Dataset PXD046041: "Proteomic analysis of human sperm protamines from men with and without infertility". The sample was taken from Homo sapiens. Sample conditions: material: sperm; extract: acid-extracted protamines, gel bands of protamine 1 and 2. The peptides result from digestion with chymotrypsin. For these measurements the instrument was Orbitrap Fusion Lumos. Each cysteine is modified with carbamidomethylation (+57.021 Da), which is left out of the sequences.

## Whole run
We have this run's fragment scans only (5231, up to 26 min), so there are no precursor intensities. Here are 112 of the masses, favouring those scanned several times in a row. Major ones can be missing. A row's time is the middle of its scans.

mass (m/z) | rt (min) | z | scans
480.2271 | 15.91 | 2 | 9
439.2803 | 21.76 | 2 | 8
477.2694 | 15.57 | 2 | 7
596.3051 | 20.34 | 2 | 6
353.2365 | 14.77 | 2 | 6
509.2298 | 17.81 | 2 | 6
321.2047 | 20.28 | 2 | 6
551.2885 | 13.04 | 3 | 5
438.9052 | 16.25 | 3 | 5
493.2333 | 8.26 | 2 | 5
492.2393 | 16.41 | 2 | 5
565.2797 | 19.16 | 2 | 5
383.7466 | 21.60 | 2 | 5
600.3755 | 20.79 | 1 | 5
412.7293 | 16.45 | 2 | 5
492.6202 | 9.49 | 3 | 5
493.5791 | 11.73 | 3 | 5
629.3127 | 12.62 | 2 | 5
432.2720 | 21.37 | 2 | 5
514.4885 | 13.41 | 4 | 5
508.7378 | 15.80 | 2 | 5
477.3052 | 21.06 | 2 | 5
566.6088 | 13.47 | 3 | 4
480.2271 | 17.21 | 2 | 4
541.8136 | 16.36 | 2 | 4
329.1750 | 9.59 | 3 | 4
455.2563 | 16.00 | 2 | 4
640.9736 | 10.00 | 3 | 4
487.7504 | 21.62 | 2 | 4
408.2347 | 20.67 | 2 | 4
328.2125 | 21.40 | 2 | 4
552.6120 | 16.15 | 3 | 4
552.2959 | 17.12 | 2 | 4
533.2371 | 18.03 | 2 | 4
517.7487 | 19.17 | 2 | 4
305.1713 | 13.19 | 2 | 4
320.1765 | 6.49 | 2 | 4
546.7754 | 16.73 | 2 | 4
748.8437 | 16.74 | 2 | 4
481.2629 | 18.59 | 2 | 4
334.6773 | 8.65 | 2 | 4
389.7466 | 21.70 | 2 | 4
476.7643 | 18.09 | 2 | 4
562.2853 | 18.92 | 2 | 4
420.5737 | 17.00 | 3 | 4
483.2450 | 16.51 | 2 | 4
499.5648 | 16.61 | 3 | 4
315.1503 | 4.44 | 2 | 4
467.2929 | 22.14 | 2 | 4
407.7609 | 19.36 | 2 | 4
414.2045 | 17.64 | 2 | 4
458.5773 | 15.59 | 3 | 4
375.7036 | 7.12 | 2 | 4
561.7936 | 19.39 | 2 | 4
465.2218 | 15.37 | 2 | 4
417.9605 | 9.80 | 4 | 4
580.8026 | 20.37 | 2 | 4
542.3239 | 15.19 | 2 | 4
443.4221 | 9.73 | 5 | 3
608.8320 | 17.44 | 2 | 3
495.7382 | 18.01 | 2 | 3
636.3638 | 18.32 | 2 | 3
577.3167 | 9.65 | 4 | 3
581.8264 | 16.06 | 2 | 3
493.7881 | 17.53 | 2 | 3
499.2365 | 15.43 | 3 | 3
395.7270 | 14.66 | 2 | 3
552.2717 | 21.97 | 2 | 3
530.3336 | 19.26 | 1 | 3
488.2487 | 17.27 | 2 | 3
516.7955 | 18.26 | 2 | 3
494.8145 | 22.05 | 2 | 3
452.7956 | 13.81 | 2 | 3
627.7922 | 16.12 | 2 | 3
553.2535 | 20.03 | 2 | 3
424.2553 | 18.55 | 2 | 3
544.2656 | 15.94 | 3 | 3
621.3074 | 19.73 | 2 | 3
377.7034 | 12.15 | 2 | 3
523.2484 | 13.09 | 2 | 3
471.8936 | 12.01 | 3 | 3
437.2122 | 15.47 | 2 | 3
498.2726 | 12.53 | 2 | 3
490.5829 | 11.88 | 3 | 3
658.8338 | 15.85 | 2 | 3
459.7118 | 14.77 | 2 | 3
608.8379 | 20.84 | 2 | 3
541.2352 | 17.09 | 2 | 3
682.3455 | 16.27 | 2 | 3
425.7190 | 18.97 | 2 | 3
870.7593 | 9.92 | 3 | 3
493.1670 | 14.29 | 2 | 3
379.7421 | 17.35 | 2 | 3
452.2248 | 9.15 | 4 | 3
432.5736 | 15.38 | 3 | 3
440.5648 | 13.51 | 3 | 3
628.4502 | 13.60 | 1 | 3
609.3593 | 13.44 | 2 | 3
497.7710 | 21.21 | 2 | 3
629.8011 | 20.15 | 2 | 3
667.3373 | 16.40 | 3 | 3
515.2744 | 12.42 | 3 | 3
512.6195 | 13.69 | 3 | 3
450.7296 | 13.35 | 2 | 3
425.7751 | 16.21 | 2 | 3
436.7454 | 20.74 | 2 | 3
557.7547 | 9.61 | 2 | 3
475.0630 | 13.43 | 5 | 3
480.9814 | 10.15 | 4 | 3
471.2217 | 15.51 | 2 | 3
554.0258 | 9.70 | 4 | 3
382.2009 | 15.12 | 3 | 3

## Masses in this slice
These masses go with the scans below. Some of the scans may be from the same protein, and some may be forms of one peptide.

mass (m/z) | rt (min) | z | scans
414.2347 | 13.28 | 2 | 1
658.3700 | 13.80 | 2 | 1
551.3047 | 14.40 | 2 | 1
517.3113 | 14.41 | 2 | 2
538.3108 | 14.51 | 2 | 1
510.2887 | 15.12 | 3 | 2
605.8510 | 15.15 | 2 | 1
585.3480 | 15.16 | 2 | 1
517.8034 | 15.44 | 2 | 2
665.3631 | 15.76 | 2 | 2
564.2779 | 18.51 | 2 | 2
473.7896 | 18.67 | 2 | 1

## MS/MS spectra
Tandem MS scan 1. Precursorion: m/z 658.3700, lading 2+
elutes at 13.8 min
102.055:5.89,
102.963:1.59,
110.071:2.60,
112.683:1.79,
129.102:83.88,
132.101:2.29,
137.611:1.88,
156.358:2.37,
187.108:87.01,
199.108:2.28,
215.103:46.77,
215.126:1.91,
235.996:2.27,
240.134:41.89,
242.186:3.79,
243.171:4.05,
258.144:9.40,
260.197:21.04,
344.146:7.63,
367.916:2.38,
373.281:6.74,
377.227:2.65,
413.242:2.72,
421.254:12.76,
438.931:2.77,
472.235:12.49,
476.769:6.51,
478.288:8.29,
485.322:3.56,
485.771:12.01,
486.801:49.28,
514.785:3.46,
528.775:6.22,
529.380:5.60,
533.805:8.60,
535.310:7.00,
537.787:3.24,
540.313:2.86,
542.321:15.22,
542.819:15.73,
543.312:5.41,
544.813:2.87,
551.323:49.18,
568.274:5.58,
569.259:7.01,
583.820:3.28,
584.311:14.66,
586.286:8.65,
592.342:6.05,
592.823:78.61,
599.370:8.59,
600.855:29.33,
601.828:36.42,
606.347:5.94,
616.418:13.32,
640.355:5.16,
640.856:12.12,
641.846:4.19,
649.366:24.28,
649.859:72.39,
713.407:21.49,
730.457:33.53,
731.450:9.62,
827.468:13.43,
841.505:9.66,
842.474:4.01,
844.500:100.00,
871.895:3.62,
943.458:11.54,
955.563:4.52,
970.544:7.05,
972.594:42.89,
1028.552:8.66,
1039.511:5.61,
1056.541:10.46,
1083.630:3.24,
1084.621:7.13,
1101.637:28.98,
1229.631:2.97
Best match: DVEKNNSRIKL (near certain)
Peak labels: [(844.500, "y7"), (187.108, "a2"), (592.823, "b10(2+)"), (649.859, "prec-NH3(2+)"), (486.801, "y8(2+)"), (551.323, "y9(2+)"), (215.103, "b2"), (972.594, "y8"), (240.134, "EK-H2O internal"), (730.457, "y6"), (600.855, "y10(2+)"), (1101.637, "y9"), (649.366, "prec-H2O(2+)"), (260.197, "y2"), (542.819, "y9-H2O(2+)+i"), (542.321, "y9-H2O(2+)"), (584.311, "b10-NH3(2+)"), (827.468, "y7-NH3"), (616.418, "y5"), (472.235, "b4"), (943.458, "b8"), (1056.541, "b9"), (258.144, "EK internal"), (1028.552, "a9"), (586.286, "b5"), (478.288, "y8-NH3(2+)"), (344.146, "b3"), (569.259, "b5-NH3"), (373.281, "y3"), (528.775, "b9(2+)"), (592.342, "y10-NH3(2+)"), (102.055, "E immonium"), (1039.511, "b9-NH3"), (529.380, "y4"), (568.274, "b5-H2O"), (955.563, "y8-NH3"), (243.171, "y2-NH3"), (242.186, "y2-H2O"), (485.322, "SRIK internal"), (583.820, "b10-H2O(2+)"), (1083.630, "y9-H2O"), (132.101, "y1")]

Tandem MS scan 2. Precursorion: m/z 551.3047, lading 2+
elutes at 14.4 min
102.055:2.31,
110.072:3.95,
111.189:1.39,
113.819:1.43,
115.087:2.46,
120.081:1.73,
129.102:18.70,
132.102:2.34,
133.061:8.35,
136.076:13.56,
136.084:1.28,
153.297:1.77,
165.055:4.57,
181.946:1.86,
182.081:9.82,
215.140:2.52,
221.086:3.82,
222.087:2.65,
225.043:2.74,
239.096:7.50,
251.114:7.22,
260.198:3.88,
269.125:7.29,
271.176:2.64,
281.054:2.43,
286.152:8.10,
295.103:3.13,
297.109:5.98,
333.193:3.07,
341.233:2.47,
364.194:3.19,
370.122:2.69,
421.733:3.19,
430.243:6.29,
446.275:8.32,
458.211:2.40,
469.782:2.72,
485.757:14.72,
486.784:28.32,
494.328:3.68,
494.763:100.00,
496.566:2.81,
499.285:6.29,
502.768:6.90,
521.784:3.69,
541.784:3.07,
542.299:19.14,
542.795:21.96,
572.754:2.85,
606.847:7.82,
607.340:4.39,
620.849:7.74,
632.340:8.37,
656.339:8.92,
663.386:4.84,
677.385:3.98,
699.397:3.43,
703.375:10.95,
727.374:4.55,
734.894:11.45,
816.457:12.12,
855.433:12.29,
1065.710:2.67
Best match: ERIAGEASRL (near certain)
Peak labels: [(486.784, "y9(2+)"), (542.795, "prec-NH3(2+)"), (542.299, "prec-H2O(2+)"), (485.757, "b9(2+)"), (816.457, "y8"), (703.375, "y7"), (656.339, "b6"), (632.340, "y6"), (446.275, "y4"), (286.152, "b2"), (269.125, "b2-NH3"), (727.374, "b7"), (364.194, "b7(2+)"), (271.176, "y2-NH3"), (341.233, "RIA internal"), (132.102, "y1"), (102.055, "a1")]

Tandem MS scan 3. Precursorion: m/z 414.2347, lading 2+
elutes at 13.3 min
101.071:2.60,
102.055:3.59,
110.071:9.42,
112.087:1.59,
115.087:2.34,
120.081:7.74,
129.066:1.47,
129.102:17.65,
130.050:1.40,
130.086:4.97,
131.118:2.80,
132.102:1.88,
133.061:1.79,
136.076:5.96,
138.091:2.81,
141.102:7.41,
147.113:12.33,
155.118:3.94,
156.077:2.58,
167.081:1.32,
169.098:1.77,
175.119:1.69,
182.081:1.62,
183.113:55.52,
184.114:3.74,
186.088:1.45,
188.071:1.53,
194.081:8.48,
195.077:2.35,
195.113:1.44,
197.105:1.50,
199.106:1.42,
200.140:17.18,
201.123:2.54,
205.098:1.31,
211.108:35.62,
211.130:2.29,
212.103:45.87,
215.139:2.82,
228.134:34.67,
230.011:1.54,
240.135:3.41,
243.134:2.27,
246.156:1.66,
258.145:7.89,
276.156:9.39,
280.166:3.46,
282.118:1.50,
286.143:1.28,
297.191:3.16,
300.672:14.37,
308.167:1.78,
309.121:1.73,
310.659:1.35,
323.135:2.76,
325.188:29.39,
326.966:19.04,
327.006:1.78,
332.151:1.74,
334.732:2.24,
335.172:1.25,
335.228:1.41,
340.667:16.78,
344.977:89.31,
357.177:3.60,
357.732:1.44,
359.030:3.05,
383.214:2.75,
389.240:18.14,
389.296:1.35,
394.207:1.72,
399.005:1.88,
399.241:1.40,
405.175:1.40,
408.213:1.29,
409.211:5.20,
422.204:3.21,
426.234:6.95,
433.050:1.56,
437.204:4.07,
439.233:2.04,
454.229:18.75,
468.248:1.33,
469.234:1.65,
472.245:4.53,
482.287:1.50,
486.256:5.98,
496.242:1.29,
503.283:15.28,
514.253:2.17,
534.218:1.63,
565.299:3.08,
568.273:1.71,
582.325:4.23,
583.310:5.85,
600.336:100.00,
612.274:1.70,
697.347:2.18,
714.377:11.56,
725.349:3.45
Best match: LNPNLEK (near certain)
Peak labels: [(600.336, "y5"), (212.103, "NP internal"), (211.108, "b2-NH3"), (228.134, "b2"), (325.188, "b3"), (454.229, "PNLE internal"), (389.240, "y3"), (129.102, "y1-H2O"), (200.140, "a2"), (503.283, "y4"), (300.672, "y5(2+)"), (147.113, "y1"), (714.377, "y6"), (276.156, "y2"), (258.145, "y2-H2O"), (486.256, "y4-NH3"), (583.310, "y5-NH3"), (130.086, "y1-NH3"), (582.325, "y5-H2O"), (357.177, "NLE internal"), (102.055, "E immonium"), (422.204, "b4-NH3"), (297.191, "a3"), (215.139, "LE-CO internal"), (243.134, "LE internal"), (697.347, "y6-NH3"), (439.233, "b4")]

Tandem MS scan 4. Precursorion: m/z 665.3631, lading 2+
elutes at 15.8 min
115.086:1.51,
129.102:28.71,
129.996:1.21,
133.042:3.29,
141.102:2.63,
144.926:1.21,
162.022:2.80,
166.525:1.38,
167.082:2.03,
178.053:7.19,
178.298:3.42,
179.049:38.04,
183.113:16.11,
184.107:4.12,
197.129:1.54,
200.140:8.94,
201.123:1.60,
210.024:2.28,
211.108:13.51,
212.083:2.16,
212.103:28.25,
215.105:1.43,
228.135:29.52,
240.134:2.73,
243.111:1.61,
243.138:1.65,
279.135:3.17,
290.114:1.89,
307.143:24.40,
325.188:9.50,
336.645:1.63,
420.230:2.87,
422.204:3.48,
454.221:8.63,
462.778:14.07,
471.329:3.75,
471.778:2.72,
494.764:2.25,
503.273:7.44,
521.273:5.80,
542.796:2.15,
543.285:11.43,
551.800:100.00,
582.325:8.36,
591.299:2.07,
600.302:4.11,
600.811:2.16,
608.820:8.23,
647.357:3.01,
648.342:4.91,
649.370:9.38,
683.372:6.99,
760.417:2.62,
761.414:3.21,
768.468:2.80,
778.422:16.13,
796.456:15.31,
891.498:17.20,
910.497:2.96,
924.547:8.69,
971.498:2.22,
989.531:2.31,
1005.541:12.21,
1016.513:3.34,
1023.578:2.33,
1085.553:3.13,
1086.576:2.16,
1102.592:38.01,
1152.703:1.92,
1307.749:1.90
Relative to scan 3, this peptide measures about 502.26 Da heavier. The peaks in common include that scan's b2 and b3. Moved by the same mass, divided by the ion's charge: scan 3's y1 to 649.370 (y5 here), y3 to 891.498 (y7 here), y4 to 1005.541 (y8 here), y5 to 1102.592 (y9 here), y5(2+) to 551.800 (y9(2+) here).
Best match: LNPNLEKTIKC (near certain)
Peak labels: [(551.800, "y9(2+)"), (179.049, "y1"), (1102.592, "y9"), (228.135, "b2"), (212.103, "NP internal"), (307.143, "y2"), (891.498, "y7"), (211.108, "b2-NH3"), (1005.541, "y8"), (543.285, "y9-NH3(2+)"), (325.188, "b3"), (649.370, "y5"), (200.140, "a2"), (582.325, "PNLEK internal"), (608.820, "y10(2+)"), (503.273, "y8(2+)"), (683.372, "PNLEKT internal"), (521.273, "y4"), (184.107, "NP-CO internal"), (600.302, "y10-NH3(2+)"), (471.329, "KTIK internal"), (422.204, "b4-NH3"), (133.042, "C(cam) immonium"), (910.497, "b8"), (420.230, "y3"), (1023.578, "b9"), (494.764, "y8-NH3(2+)"), (542.796, "y9-H2O(2+)"), (290.114, "y2-NH3")]

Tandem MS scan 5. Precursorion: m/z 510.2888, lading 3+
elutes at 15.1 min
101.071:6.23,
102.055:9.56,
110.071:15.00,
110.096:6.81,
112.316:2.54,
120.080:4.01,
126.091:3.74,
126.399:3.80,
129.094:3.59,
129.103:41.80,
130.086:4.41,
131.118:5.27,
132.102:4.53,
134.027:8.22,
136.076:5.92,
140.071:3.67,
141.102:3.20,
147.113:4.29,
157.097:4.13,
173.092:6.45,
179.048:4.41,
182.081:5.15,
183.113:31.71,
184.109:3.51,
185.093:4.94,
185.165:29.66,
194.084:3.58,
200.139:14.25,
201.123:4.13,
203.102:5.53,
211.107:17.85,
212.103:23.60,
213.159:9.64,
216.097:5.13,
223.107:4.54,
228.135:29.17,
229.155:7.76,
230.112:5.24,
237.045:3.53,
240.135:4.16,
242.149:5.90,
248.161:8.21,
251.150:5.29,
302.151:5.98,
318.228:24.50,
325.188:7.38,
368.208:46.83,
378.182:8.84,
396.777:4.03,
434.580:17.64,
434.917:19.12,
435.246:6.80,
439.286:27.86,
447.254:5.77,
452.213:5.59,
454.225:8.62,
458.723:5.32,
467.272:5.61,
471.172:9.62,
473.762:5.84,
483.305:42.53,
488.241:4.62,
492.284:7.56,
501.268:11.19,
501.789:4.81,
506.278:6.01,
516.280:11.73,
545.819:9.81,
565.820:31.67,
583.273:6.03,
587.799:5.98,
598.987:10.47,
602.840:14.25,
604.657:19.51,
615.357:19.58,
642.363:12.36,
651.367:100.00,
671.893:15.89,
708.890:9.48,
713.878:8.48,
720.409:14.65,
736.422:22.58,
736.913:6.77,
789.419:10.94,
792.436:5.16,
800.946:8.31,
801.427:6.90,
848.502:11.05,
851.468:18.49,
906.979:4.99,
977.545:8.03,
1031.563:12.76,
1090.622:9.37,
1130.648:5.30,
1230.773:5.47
Compared with scan 4, this peptide measures about 199.13 Da heavier. Recurring here: scan 4's b2 and b3. Shifted by that mass: scan 4's y1 to 378.182 (y3 here), y2 to 506.278 (y4 here), y4 to 720.409 (y6 here), y5 to 848.502 (y7 here), y7 to 1090.622 (y9 here).
Best match: LNPNLEKTIKCAK (near certain)
Peak labels: [(651.367, "y11(2+)"), (129.103, "y1-H2O"), (228.135, "b2"), (434.917, "y11(3+)+i"), (211.107, "b2-NH3"), (434.580, "y11(3+)"), (720.409, "y6"), (200.139, "a2"), (602.840, "y10(2+)"), (642.363, "y11-H2O(2+)"), (848.502, "y7"), (545.819, "y9(2+)"), (102.055, "E immonium"), (1090.622, "y9"), (378.182, "y3"), (977.545, "y8"), (325.188, "b3"), (506.278, "y4"), (130.086, "y1-NH3"), (147.113, "y1"), (201.123, "y2-NH3")]

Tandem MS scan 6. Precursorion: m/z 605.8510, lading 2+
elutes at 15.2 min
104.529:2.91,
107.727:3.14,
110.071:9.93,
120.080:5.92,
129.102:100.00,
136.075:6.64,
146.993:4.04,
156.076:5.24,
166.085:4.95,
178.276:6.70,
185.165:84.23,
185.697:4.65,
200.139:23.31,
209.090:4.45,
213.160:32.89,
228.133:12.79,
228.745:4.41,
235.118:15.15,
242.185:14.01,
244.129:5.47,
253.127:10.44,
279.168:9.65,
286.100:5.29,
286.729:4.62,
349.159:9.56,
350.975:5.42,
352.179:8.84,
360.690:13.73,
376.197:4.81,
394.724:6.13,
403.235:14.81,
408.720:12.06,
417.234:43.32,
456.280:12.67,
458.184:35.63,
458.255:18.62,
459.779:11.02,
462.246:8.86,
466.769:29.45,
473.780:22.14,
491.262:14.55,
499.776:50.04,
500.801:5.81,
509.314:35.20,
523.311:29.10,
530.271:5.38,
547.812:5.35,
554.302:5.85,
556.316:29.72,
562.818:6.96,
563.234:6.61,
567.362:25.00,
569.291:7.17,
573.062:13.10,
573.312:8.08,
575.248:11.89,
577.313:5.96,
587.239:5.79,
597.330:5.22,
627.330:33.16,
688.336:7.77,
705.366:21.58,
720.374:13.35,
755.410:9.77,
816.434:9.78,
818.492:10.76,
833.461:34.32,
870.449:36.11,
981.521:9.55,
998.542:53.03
Best match: VLKDKPHNIF (near certain)
Peak labels: [(185.165, "a2"), (998.542, "y8"), (499.776, "y8(2+)"), (870.449, "y7"), (627.330, "y5"), (213.160, "b2"), (556.316, "y9(2+)"), (466.769, "b8(2+)"), (523.311, "b9(2+)"), (200.139, "NI-CO internal"), (458.255, "b8-NH3(2+)"), (235.118, "PH internal"), (491.262, "y8-NH3(2+)"), (242.185, "LK internal"), (228.133, "NI internal"), (456.280, "b4"), (818.492, "b7"), (110.071, "H immonium"), (755.410, "y6"), (279.168, "y2"), (981.521, "y8-NH3"), (462.246, "PHNI internal"), (120.080, "F immonium"), (244.129, "KD internal"), (530.271, "y4"), (547.812, "y9-NH3(2+)"), (597.330, "prec-NH3(2+)"), (166.085, "y1")]

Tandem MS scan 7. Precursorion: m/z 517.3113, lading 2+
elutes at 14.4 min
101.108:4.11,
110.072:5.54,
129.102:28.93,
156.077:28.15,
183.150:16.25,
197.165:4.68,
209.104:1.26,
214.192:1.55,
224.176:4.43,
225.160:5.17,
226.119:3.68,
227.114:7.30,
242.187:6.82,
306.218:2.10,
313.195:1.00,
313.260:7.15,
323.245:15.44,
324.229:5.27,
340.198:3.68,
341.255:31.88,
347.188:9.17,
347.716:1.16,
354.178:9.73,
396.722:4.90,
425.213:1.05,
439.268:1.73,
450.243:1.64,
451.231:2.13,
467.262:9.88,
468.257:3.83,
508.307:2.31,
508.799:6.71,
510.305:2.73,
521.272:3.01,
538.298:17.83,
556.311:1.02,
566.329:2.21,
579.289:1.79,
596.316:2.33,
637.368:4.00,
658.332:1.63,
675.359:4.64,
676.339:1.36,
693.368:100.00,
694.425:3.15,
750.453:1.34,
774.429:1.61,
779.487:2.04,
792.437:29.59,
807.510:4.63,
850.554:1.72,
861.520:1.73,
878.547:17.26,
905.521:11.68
Best match: KLVPQQLAH (near certain)
Peak labels: [(693.368, "y6"), (341.255, "b3"), (792.437, "y7"), (156.077, "y1"), (538.298, "PQQLA internal"), (878.547, "b8"), (323.245, "b3-H2O"), (905.521, "y8"), (467.262, "PQQL internal"), (354.178, "PQQ internal"), (347.188, "y6(2+)"), (227.114, "y2"), (313.260, "a3"), (242.187, "b2"), (508.799, "prec-NH3(2+)"), (110.072, "H immonium"), (324.229, "b3-NH3"), (225.160, "b2-NH3"), (396.722, "y7(2+)"), (807.510, "b7"), (224.176, "b2-H2O"), (101.108, "a1"), (468.257, "y4"), (226.119, "y4-NH3(2+)"), (340.198, "y3"), (694.425, "b6"), (596.316, "y5"), (508.307, "prec-H2O(2+)"), (451.231, "y4-NH3"), (579.289, "y5-NH3"), (861.520, "b8-NH3"), (850.554, "a8"), (450.243, "y4-H2O"), (214.192, "a2"), (676.339, "y6-NH3"), (209.104, "y2-H2O"), (347.716, "b6(2+)")]

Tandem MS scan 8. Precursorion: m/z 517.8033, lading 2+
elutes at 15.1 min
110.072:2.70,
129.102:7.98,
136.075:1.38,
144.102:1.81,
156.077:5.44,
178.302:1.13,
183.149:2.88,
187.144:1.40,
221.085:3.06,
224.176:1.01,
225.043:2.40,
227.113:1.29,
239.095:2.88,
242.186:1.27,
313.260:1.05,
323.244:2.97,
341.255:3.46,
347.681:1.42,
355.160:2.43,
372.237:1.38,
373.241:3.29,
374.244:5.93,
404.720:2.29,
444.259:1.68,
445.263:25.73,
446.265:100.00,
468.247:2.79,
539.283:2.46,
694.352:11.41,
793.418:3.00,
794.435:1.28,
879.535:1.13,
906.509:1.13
Against scan 7, the neutral mass is about 0.98 Da heavier. Shared peaks include that scan's b2, b3, y1 and y2. Shifted by that mass, divided by the ion's charge: scan 7's b8 to 879.535, y6 to 694.352, y6(2+) to 347.681, y7 to 793.418, y8 to 906.509.
Best match: KLVPQ(deam)QLAH (likely) / KLVPQQ(deam)LAH (long shot)
These differ only in where the modification sits.
Peak labels for the first candidate: [(694.352, "y6"), (156.077, "y1"), (341.255, "b3"), (793.418, "y7"), (323.244, "b3-H2O"), (110.072, "H immonium"), (347.681, "y6(2+)"), (227.113, "y2"), (242.186, "b2"), (906.509, "y8"), (879.535, "b8"), (313.260, "a3"), (224.176, "b2-H2O")]

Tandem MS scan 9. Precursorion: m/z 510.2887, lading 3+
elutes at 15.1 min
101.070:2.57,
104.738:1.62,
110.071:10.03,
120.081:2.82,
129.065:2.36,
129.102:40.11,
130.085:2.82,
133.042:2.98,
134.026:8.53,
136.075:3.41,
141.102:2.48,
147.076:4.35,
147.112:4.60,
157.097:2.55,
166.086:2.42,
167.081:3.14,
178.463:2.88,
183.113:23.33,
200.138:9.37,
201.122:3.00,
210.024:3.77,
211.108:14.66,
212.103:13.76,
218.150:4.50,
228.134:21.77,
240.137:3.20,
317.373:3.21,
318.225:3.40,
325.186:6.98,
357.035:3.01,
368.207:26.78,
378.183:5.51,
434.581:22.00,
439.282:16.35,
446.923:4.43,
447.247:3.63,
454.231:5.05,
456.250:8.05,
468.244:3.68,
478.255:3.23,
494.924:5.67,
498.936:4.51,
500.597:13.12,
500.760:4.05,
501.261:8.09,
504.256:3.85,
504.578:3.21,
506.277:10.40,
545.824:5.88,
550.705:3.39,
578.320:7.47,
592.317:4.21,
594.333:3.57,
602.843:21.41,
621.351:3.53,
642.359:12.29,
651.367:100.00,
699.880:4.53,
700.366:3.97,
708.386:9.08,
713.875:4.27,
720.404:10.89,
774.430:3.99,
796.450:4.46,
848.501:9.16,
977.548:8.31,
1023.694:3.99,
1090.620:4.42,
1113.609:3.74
The same precursor as scan 5 and at about the same time. Recurring here: scan 5's y6, y7, y8, y9, y9(2+), y10(2+), y11(2+) and y11(3+).
Best match: LNPNLEKTIKCAK (near certain)
Peak labels: [(651.367, "y11(2+)"), (129.102, "y1-H2O"), (434.581, "y11(3+)"), (228.134, "b2"), (602.843, "y10(2+)"), (211.108, "b2-NH3"), (212.103, "NP internal"), (642.359, "y11-H2O(2+)"), (720.404, "y6"), (506.277, "y4"), (200.138, "a2"), (848.501, "y7"), (708.386, "y12(2+)"), (977.548, "y8"), (325.186, "b3"), (545.824, "y9(2+)"), (378.183, "y3"), (454.231, "PNLE internal"), (147.112, "y1"), (699.880, "y12-NH3(2+)"), (218.150, "y2"), (1090.620, "y9"), (447.247, "b8-NH3(2+)"), (594.333, "y10-NH3(2+)"), (201.122, "y2-NH3"), (133.042, "C(cam) immonium"), (130.085, "y1-NH3")]

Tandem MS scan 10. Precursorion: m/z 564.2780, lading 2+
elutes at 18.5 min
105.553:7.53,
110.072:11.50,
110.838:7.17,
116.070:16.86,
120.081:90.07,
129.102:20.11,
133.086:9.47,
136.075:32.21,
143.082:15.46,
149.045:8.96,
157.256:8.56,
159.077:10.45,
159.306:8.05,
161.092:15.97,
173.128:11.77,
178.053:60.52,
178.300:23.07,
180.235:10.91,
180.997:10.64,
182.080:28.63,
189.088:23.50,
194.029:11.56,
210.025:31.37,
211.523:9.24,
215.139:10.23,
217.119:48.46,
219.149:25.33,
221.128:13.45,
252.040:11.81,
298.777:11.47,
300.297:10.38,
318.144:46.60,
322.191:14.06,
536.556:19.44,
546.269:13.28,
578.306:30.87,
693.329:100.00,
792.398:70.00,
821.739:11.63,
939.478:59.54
Best match: STFVDQQRF (very likely)
Peak labels: [(693.329, "y5"), (120.081, "F immonium"), (792.398, "y6"), (939.478, "y7"), (318.144, "b3-H2O"), (578.306, "y4"), (189.088, "b2"), (161.092, "a2"), (322.191, "y2")]

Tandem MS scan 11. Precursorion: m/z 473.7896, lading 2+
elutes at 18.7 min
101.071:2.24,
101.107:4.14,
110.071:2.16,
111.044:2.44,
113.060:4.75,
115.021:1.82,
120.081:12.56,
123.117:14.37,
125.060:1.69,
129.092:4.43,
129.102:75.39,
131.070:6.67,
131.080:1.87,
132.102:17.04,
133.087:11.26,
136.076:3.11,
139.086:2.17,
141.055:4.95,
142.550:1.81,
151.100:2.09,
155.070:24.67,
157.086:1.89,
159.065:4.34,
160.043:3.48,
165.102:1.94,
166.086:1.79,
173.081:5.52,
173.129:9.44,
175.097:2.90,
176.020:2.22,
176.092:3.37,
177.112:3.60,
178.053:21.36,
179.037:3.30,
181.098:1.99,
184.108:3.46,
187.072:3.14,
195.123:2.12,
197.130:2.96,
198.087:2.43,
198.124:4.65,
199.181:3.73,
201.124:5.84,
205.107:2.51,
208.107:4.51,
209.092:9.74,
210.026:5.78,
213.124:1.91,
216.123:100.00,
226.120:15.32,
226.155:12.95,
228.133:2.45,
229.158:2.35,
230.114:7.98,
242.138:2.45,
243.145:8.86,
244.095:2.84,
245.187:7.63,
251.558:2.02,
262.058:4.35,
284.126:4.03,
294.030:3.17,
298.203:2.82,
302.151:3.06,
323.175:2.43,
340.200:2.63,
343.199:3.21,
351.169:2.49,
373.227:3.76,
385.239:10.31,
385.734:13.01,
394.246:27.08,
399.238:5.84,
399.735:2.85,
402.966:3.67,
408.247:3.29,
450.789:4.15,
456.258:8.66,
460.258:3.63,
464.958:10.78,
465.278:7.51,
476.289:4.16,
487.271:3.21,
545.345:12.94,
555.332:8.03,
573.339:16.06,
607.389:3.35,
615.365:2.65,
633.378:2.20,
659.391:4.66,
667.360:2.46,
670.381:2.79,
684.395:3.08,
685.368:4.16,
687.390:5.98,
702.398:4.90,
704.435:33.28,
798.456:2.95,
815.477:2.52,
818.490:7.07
Best match: KNPKFSIL (near certain)
Peak labels: [(704.435, "y6"), (132.102, "y1"), (573.339, "PKFSI internal"), (226.120, "b2-NH3"), (120.081, "F immonium"), (243.145, "b2"), (245.187, "y2"), (465.278, "prec-NH3(2+)"), (818.490, "y7"), (399.238, "b7-H2O(2+)"), (702.398, "b6"), (476.289, "KFSI internal"), (685.368, "b6-NH3"), (101.107, "a1"), (373.227, "PKF internal"), (460.258, "PKFS internal"), (607.389, "y5"), (408.247, "b7(2+)"), (487.271, "NPKF internal"), (684.395, "b6-H2O"), (798.456, "b7-NH3"), (399.735, "b7-NH3(2+)"), (615.365, "b5"), (340.200, "b3"), (815.477, "b7"), (323.175, "b3-NH3")]

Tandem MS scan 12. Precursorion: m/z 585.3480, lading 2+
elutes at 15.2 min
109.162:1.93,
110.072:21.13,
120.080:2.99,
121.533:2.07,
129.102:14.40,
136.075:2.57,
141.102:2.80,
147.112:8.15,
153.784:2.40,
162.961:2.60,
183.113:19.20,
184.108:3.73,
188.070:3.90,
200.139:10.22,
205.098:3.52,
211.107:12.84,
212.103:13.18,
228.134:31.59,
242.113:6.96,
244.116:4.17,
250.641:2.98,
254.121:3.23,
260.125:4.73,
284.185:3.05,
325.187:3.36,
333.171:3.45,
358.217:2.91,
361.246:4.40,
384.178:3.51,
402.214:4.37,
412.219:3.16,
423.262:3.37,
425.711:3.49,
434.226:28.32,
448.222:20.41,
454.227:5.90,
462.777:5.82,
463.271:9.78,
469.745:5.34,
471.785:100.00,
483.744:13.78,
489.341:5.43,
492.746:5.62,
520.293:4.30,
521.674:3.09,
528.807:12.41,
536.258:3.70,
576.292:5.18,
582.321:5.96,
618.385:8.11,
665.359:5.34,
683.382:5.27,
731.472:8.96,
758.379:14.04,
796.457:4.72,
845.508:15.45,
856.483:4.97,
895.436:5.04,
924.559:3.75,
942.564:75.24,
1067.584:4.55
Relative to scan 4, this peptide measures about 160.03 Da lighter. Shared peaks include that scan's b2 and b3. Shifted by that mass: that scan's y2 to 147.112 (y1 here), y4 to 361.246 (y3 here), y5 to 489.341 (y4 here), y7 to 731.472 (y6 here), y8 to 845.508 (y7 here).
Best match: LNPNLEKTIK (near certain)
Peak labels: [(471.785, "y8(2+)"), (942.564, "y8"), (228.134, "b2"), (845.508, "y7"), (129.102, "y1-H2O"), (212.103, "NP internal"), (211.107, "b2-NH3"), (528.807, "y9(2+)"), (200.139, "a2"), (463.271, "y8-NH3(2+)"), (731.472, "y6"), (147.112, "y1"), (618.385, "y5"), (582.321, "PNLEK internal"), (454.227, "PNLE internal"), (462.777, "y8-H2O(2+)"), (489.341, "y4"), (361.246, "y3"), (520.293, "y9-NH3(2+)"), (924.559, "y8-H2O"), (184.108, "NP-CO internal"), (423.262, "y7(2+)"), (325.187, "b3")]

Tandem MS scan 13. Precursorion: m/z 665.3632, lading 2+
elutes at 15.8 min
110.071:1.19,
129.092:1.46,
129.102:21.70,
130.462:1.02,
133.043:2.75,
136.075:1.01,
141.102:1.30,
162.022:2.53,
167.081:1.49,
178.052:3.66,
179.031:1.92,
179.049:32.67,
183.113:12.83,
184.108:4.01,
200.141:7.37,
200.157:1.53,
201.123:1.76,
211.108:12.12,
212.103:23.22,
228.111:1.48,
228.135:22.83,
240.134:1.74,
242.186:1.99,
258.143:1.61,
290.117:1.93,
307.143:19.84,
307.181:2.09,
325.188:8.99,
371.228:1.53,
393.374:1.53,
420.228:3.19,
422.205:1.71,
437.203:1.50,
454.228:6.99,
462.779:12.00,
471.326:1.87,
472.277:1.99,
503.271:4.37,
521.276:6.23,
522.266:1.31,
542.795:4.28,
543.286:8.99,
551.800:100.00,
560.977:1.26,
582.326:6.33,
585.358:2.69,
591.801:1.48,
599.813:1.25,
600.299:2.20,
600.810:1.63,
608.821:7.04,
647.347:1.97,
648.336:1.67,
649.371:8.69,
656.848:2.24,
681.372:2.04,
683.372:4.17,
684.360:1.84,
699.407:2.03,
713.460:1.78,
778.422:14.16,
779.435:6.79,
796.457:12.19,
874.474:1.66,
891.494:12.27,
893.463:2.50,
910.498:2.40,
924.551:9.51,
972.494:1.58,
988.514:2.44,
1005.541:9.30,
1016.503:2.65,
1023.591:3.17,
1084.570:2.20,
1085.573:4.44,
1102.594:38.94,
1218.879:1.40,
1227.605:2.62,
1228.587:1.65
The same precursor as scan 4 and at about the same time. Shared peaks include that scan's y4, y5, y7, y8, y8(2+), y9, y9(2+) and y10(2+).
Best match: LNPNLEKTIKC (near certain)
Peak labels: [(551.800, "y9(2+)"), (1102.594, "y9"), (179.049, "y1"), (212.103, "NP internal"), (228.135, "b2"), (307.143, "y2"), (891.494, "y7"), (211.108, "b2-NH3"), (1005.541, "y8"), (325.188, "b3"), (543.286, "y9-NH3(2+)"), (649.371, "y5"), (200.141, "a2"), (608.821, "y10(2+)"), (454.228, "PNLE internal"), (582.326, "PNLEK internal"), (521.276, "y4"), (1085.573, "y9-NH3"), (503.271, "y8(2+)"), (542.795, "y9-H2O(2+)"), (683.372, "PNLEKT internal"), (184.108, "NP-CO internal"), (420.228, "y3"), (1023.591, "b9"), (133.043, "C(cam) immonium"), (988.514, "y8-NH3"), (910.498, "b8"), (656.848, "prec-NH3(2+)"), (242.186, "IK internal"), (472.277, "LEKT internal"), (290.117, "y2-NH3"), (471.326, "KTIK internal"), (240.134, "EK-H2O internal"), (422.205, "b4-NH3"), (874.474, "y7-NH3"), (258.143, "EK internal"), (371.228, "LEK internal"), (599.813, "y10-H2O(2+)")]

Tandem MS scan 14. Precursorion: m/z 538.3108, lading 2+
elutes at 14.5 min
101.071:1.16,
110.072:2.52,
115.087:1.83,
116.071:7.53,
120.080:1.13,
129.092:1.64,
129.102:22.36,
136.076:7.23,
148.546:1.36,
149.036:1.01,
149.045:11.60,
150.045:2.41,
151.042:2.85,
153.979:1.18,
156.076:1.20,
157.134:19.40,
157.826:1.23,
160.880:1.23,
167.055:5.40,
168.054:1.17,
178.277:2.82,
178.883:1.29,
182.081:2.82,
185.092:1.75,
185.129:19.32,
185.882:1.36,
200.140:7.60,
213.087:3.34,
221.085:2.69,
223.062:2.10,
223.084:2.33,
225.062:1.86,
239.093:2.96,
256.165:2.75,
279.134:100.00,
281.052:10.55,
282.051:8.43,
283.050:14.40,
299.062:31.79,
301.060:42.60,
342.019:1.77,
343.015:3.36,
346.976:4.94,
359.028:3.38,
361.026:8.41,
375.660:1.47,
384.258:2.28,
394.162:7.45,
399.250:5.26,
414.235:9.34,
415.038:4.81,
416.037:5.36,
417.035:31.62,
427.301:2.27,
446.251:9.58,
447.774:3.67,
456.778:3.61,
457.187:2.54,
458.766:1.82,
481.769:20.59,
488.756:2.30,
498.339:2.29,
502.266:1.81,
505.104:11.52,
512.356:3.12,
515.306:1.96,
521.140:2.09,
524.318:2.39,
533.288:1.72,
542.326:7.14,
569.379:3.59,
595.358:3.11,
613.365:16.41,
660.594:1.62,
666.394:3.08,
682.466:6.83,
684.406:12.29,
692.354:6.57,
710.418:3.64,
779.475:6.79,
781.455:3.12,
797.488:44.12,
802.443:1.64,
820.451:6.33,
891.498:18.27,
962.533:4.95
Best match: LAAKKGLDPY (near certain)
Peak labels: [(279.134, "y2"), (797.488, "b8"), (481.769, "y9(2+)"), (157.134, "a2"), (185.129, "b2"), (891.498, "y8"), (446.251, "y8(2+)"), (414.235, "KGLD internal"), (200.140, "AK internal"), (394.162, "y3"), (136.076, "Y immonium"), (682.466, "b7"), (779.475, "b8-H2O"), (692.354, "y6"), (820.451, "y7"), (399.250, "b8(2+)"), (962.533, "y9"), (447.774, "b9(2+)"), (569.379, "b6"), (213.087, "DP internal"), (512.356, "b5"), (182.081, "y1"), (256.165, "b3"), (384.258, "b4"), (427.301, "KKGL internal"), (185.092, "DP-CO internal"), (802.443, "y7-H2O")]

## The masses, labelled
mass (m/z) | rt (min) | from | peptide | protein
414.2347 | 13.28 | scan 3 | LNPNLEK | LYZL4
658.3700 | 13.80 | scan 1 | DVEKNNSRIKL | H1-6 (or a close relative)
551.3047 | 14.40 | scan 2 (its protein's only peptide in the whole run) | ERIAGEASRL | H2BC5 (or a close relative) (rests on one peptide)
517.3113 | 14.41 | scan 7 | KLVPQQLAH | COX5B
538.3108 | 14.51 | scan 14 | LAAKKGLDPY | COX5B
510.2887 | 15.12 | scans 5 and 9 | LNPNLEKTIKCAK | LYZL4
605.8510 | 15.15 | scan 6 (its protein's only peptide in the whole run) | VLKDKPHNIF | DNAJB1 (rests on one peptide)
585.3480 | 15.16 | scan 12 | LNPNLEKTIK | LYZL4
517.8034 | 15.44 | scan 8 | KLVPQ(deam)QLAH (site uncertain) | COX5B
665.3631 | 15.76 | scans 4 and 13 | LNPNLEKTIKC | LYZL4
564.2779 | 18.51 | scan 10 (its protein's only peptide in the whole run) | STFVDQQRF | RABAC1 (rests on one peptide)
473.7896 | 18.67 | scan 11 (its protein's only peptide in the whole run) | KNPKFSIL | CTRB2 (or a close relative) (rests on one peptide)

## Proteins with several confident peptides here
- Scans 3, 4, 5, 9, 12 and 13: 4 peptides of Lysozyme-like protein 4 (LYZL4, Q96KX0). These scans cover residues 100-112 of its 146 residues.
- Scans 7, 8 and 14: 2 peptides of Cytochrome c oxidase subunit 5B, mitochondrial (COX5B, P10606). These scans cover residues 53-62 and 121-129 of its 129 residues.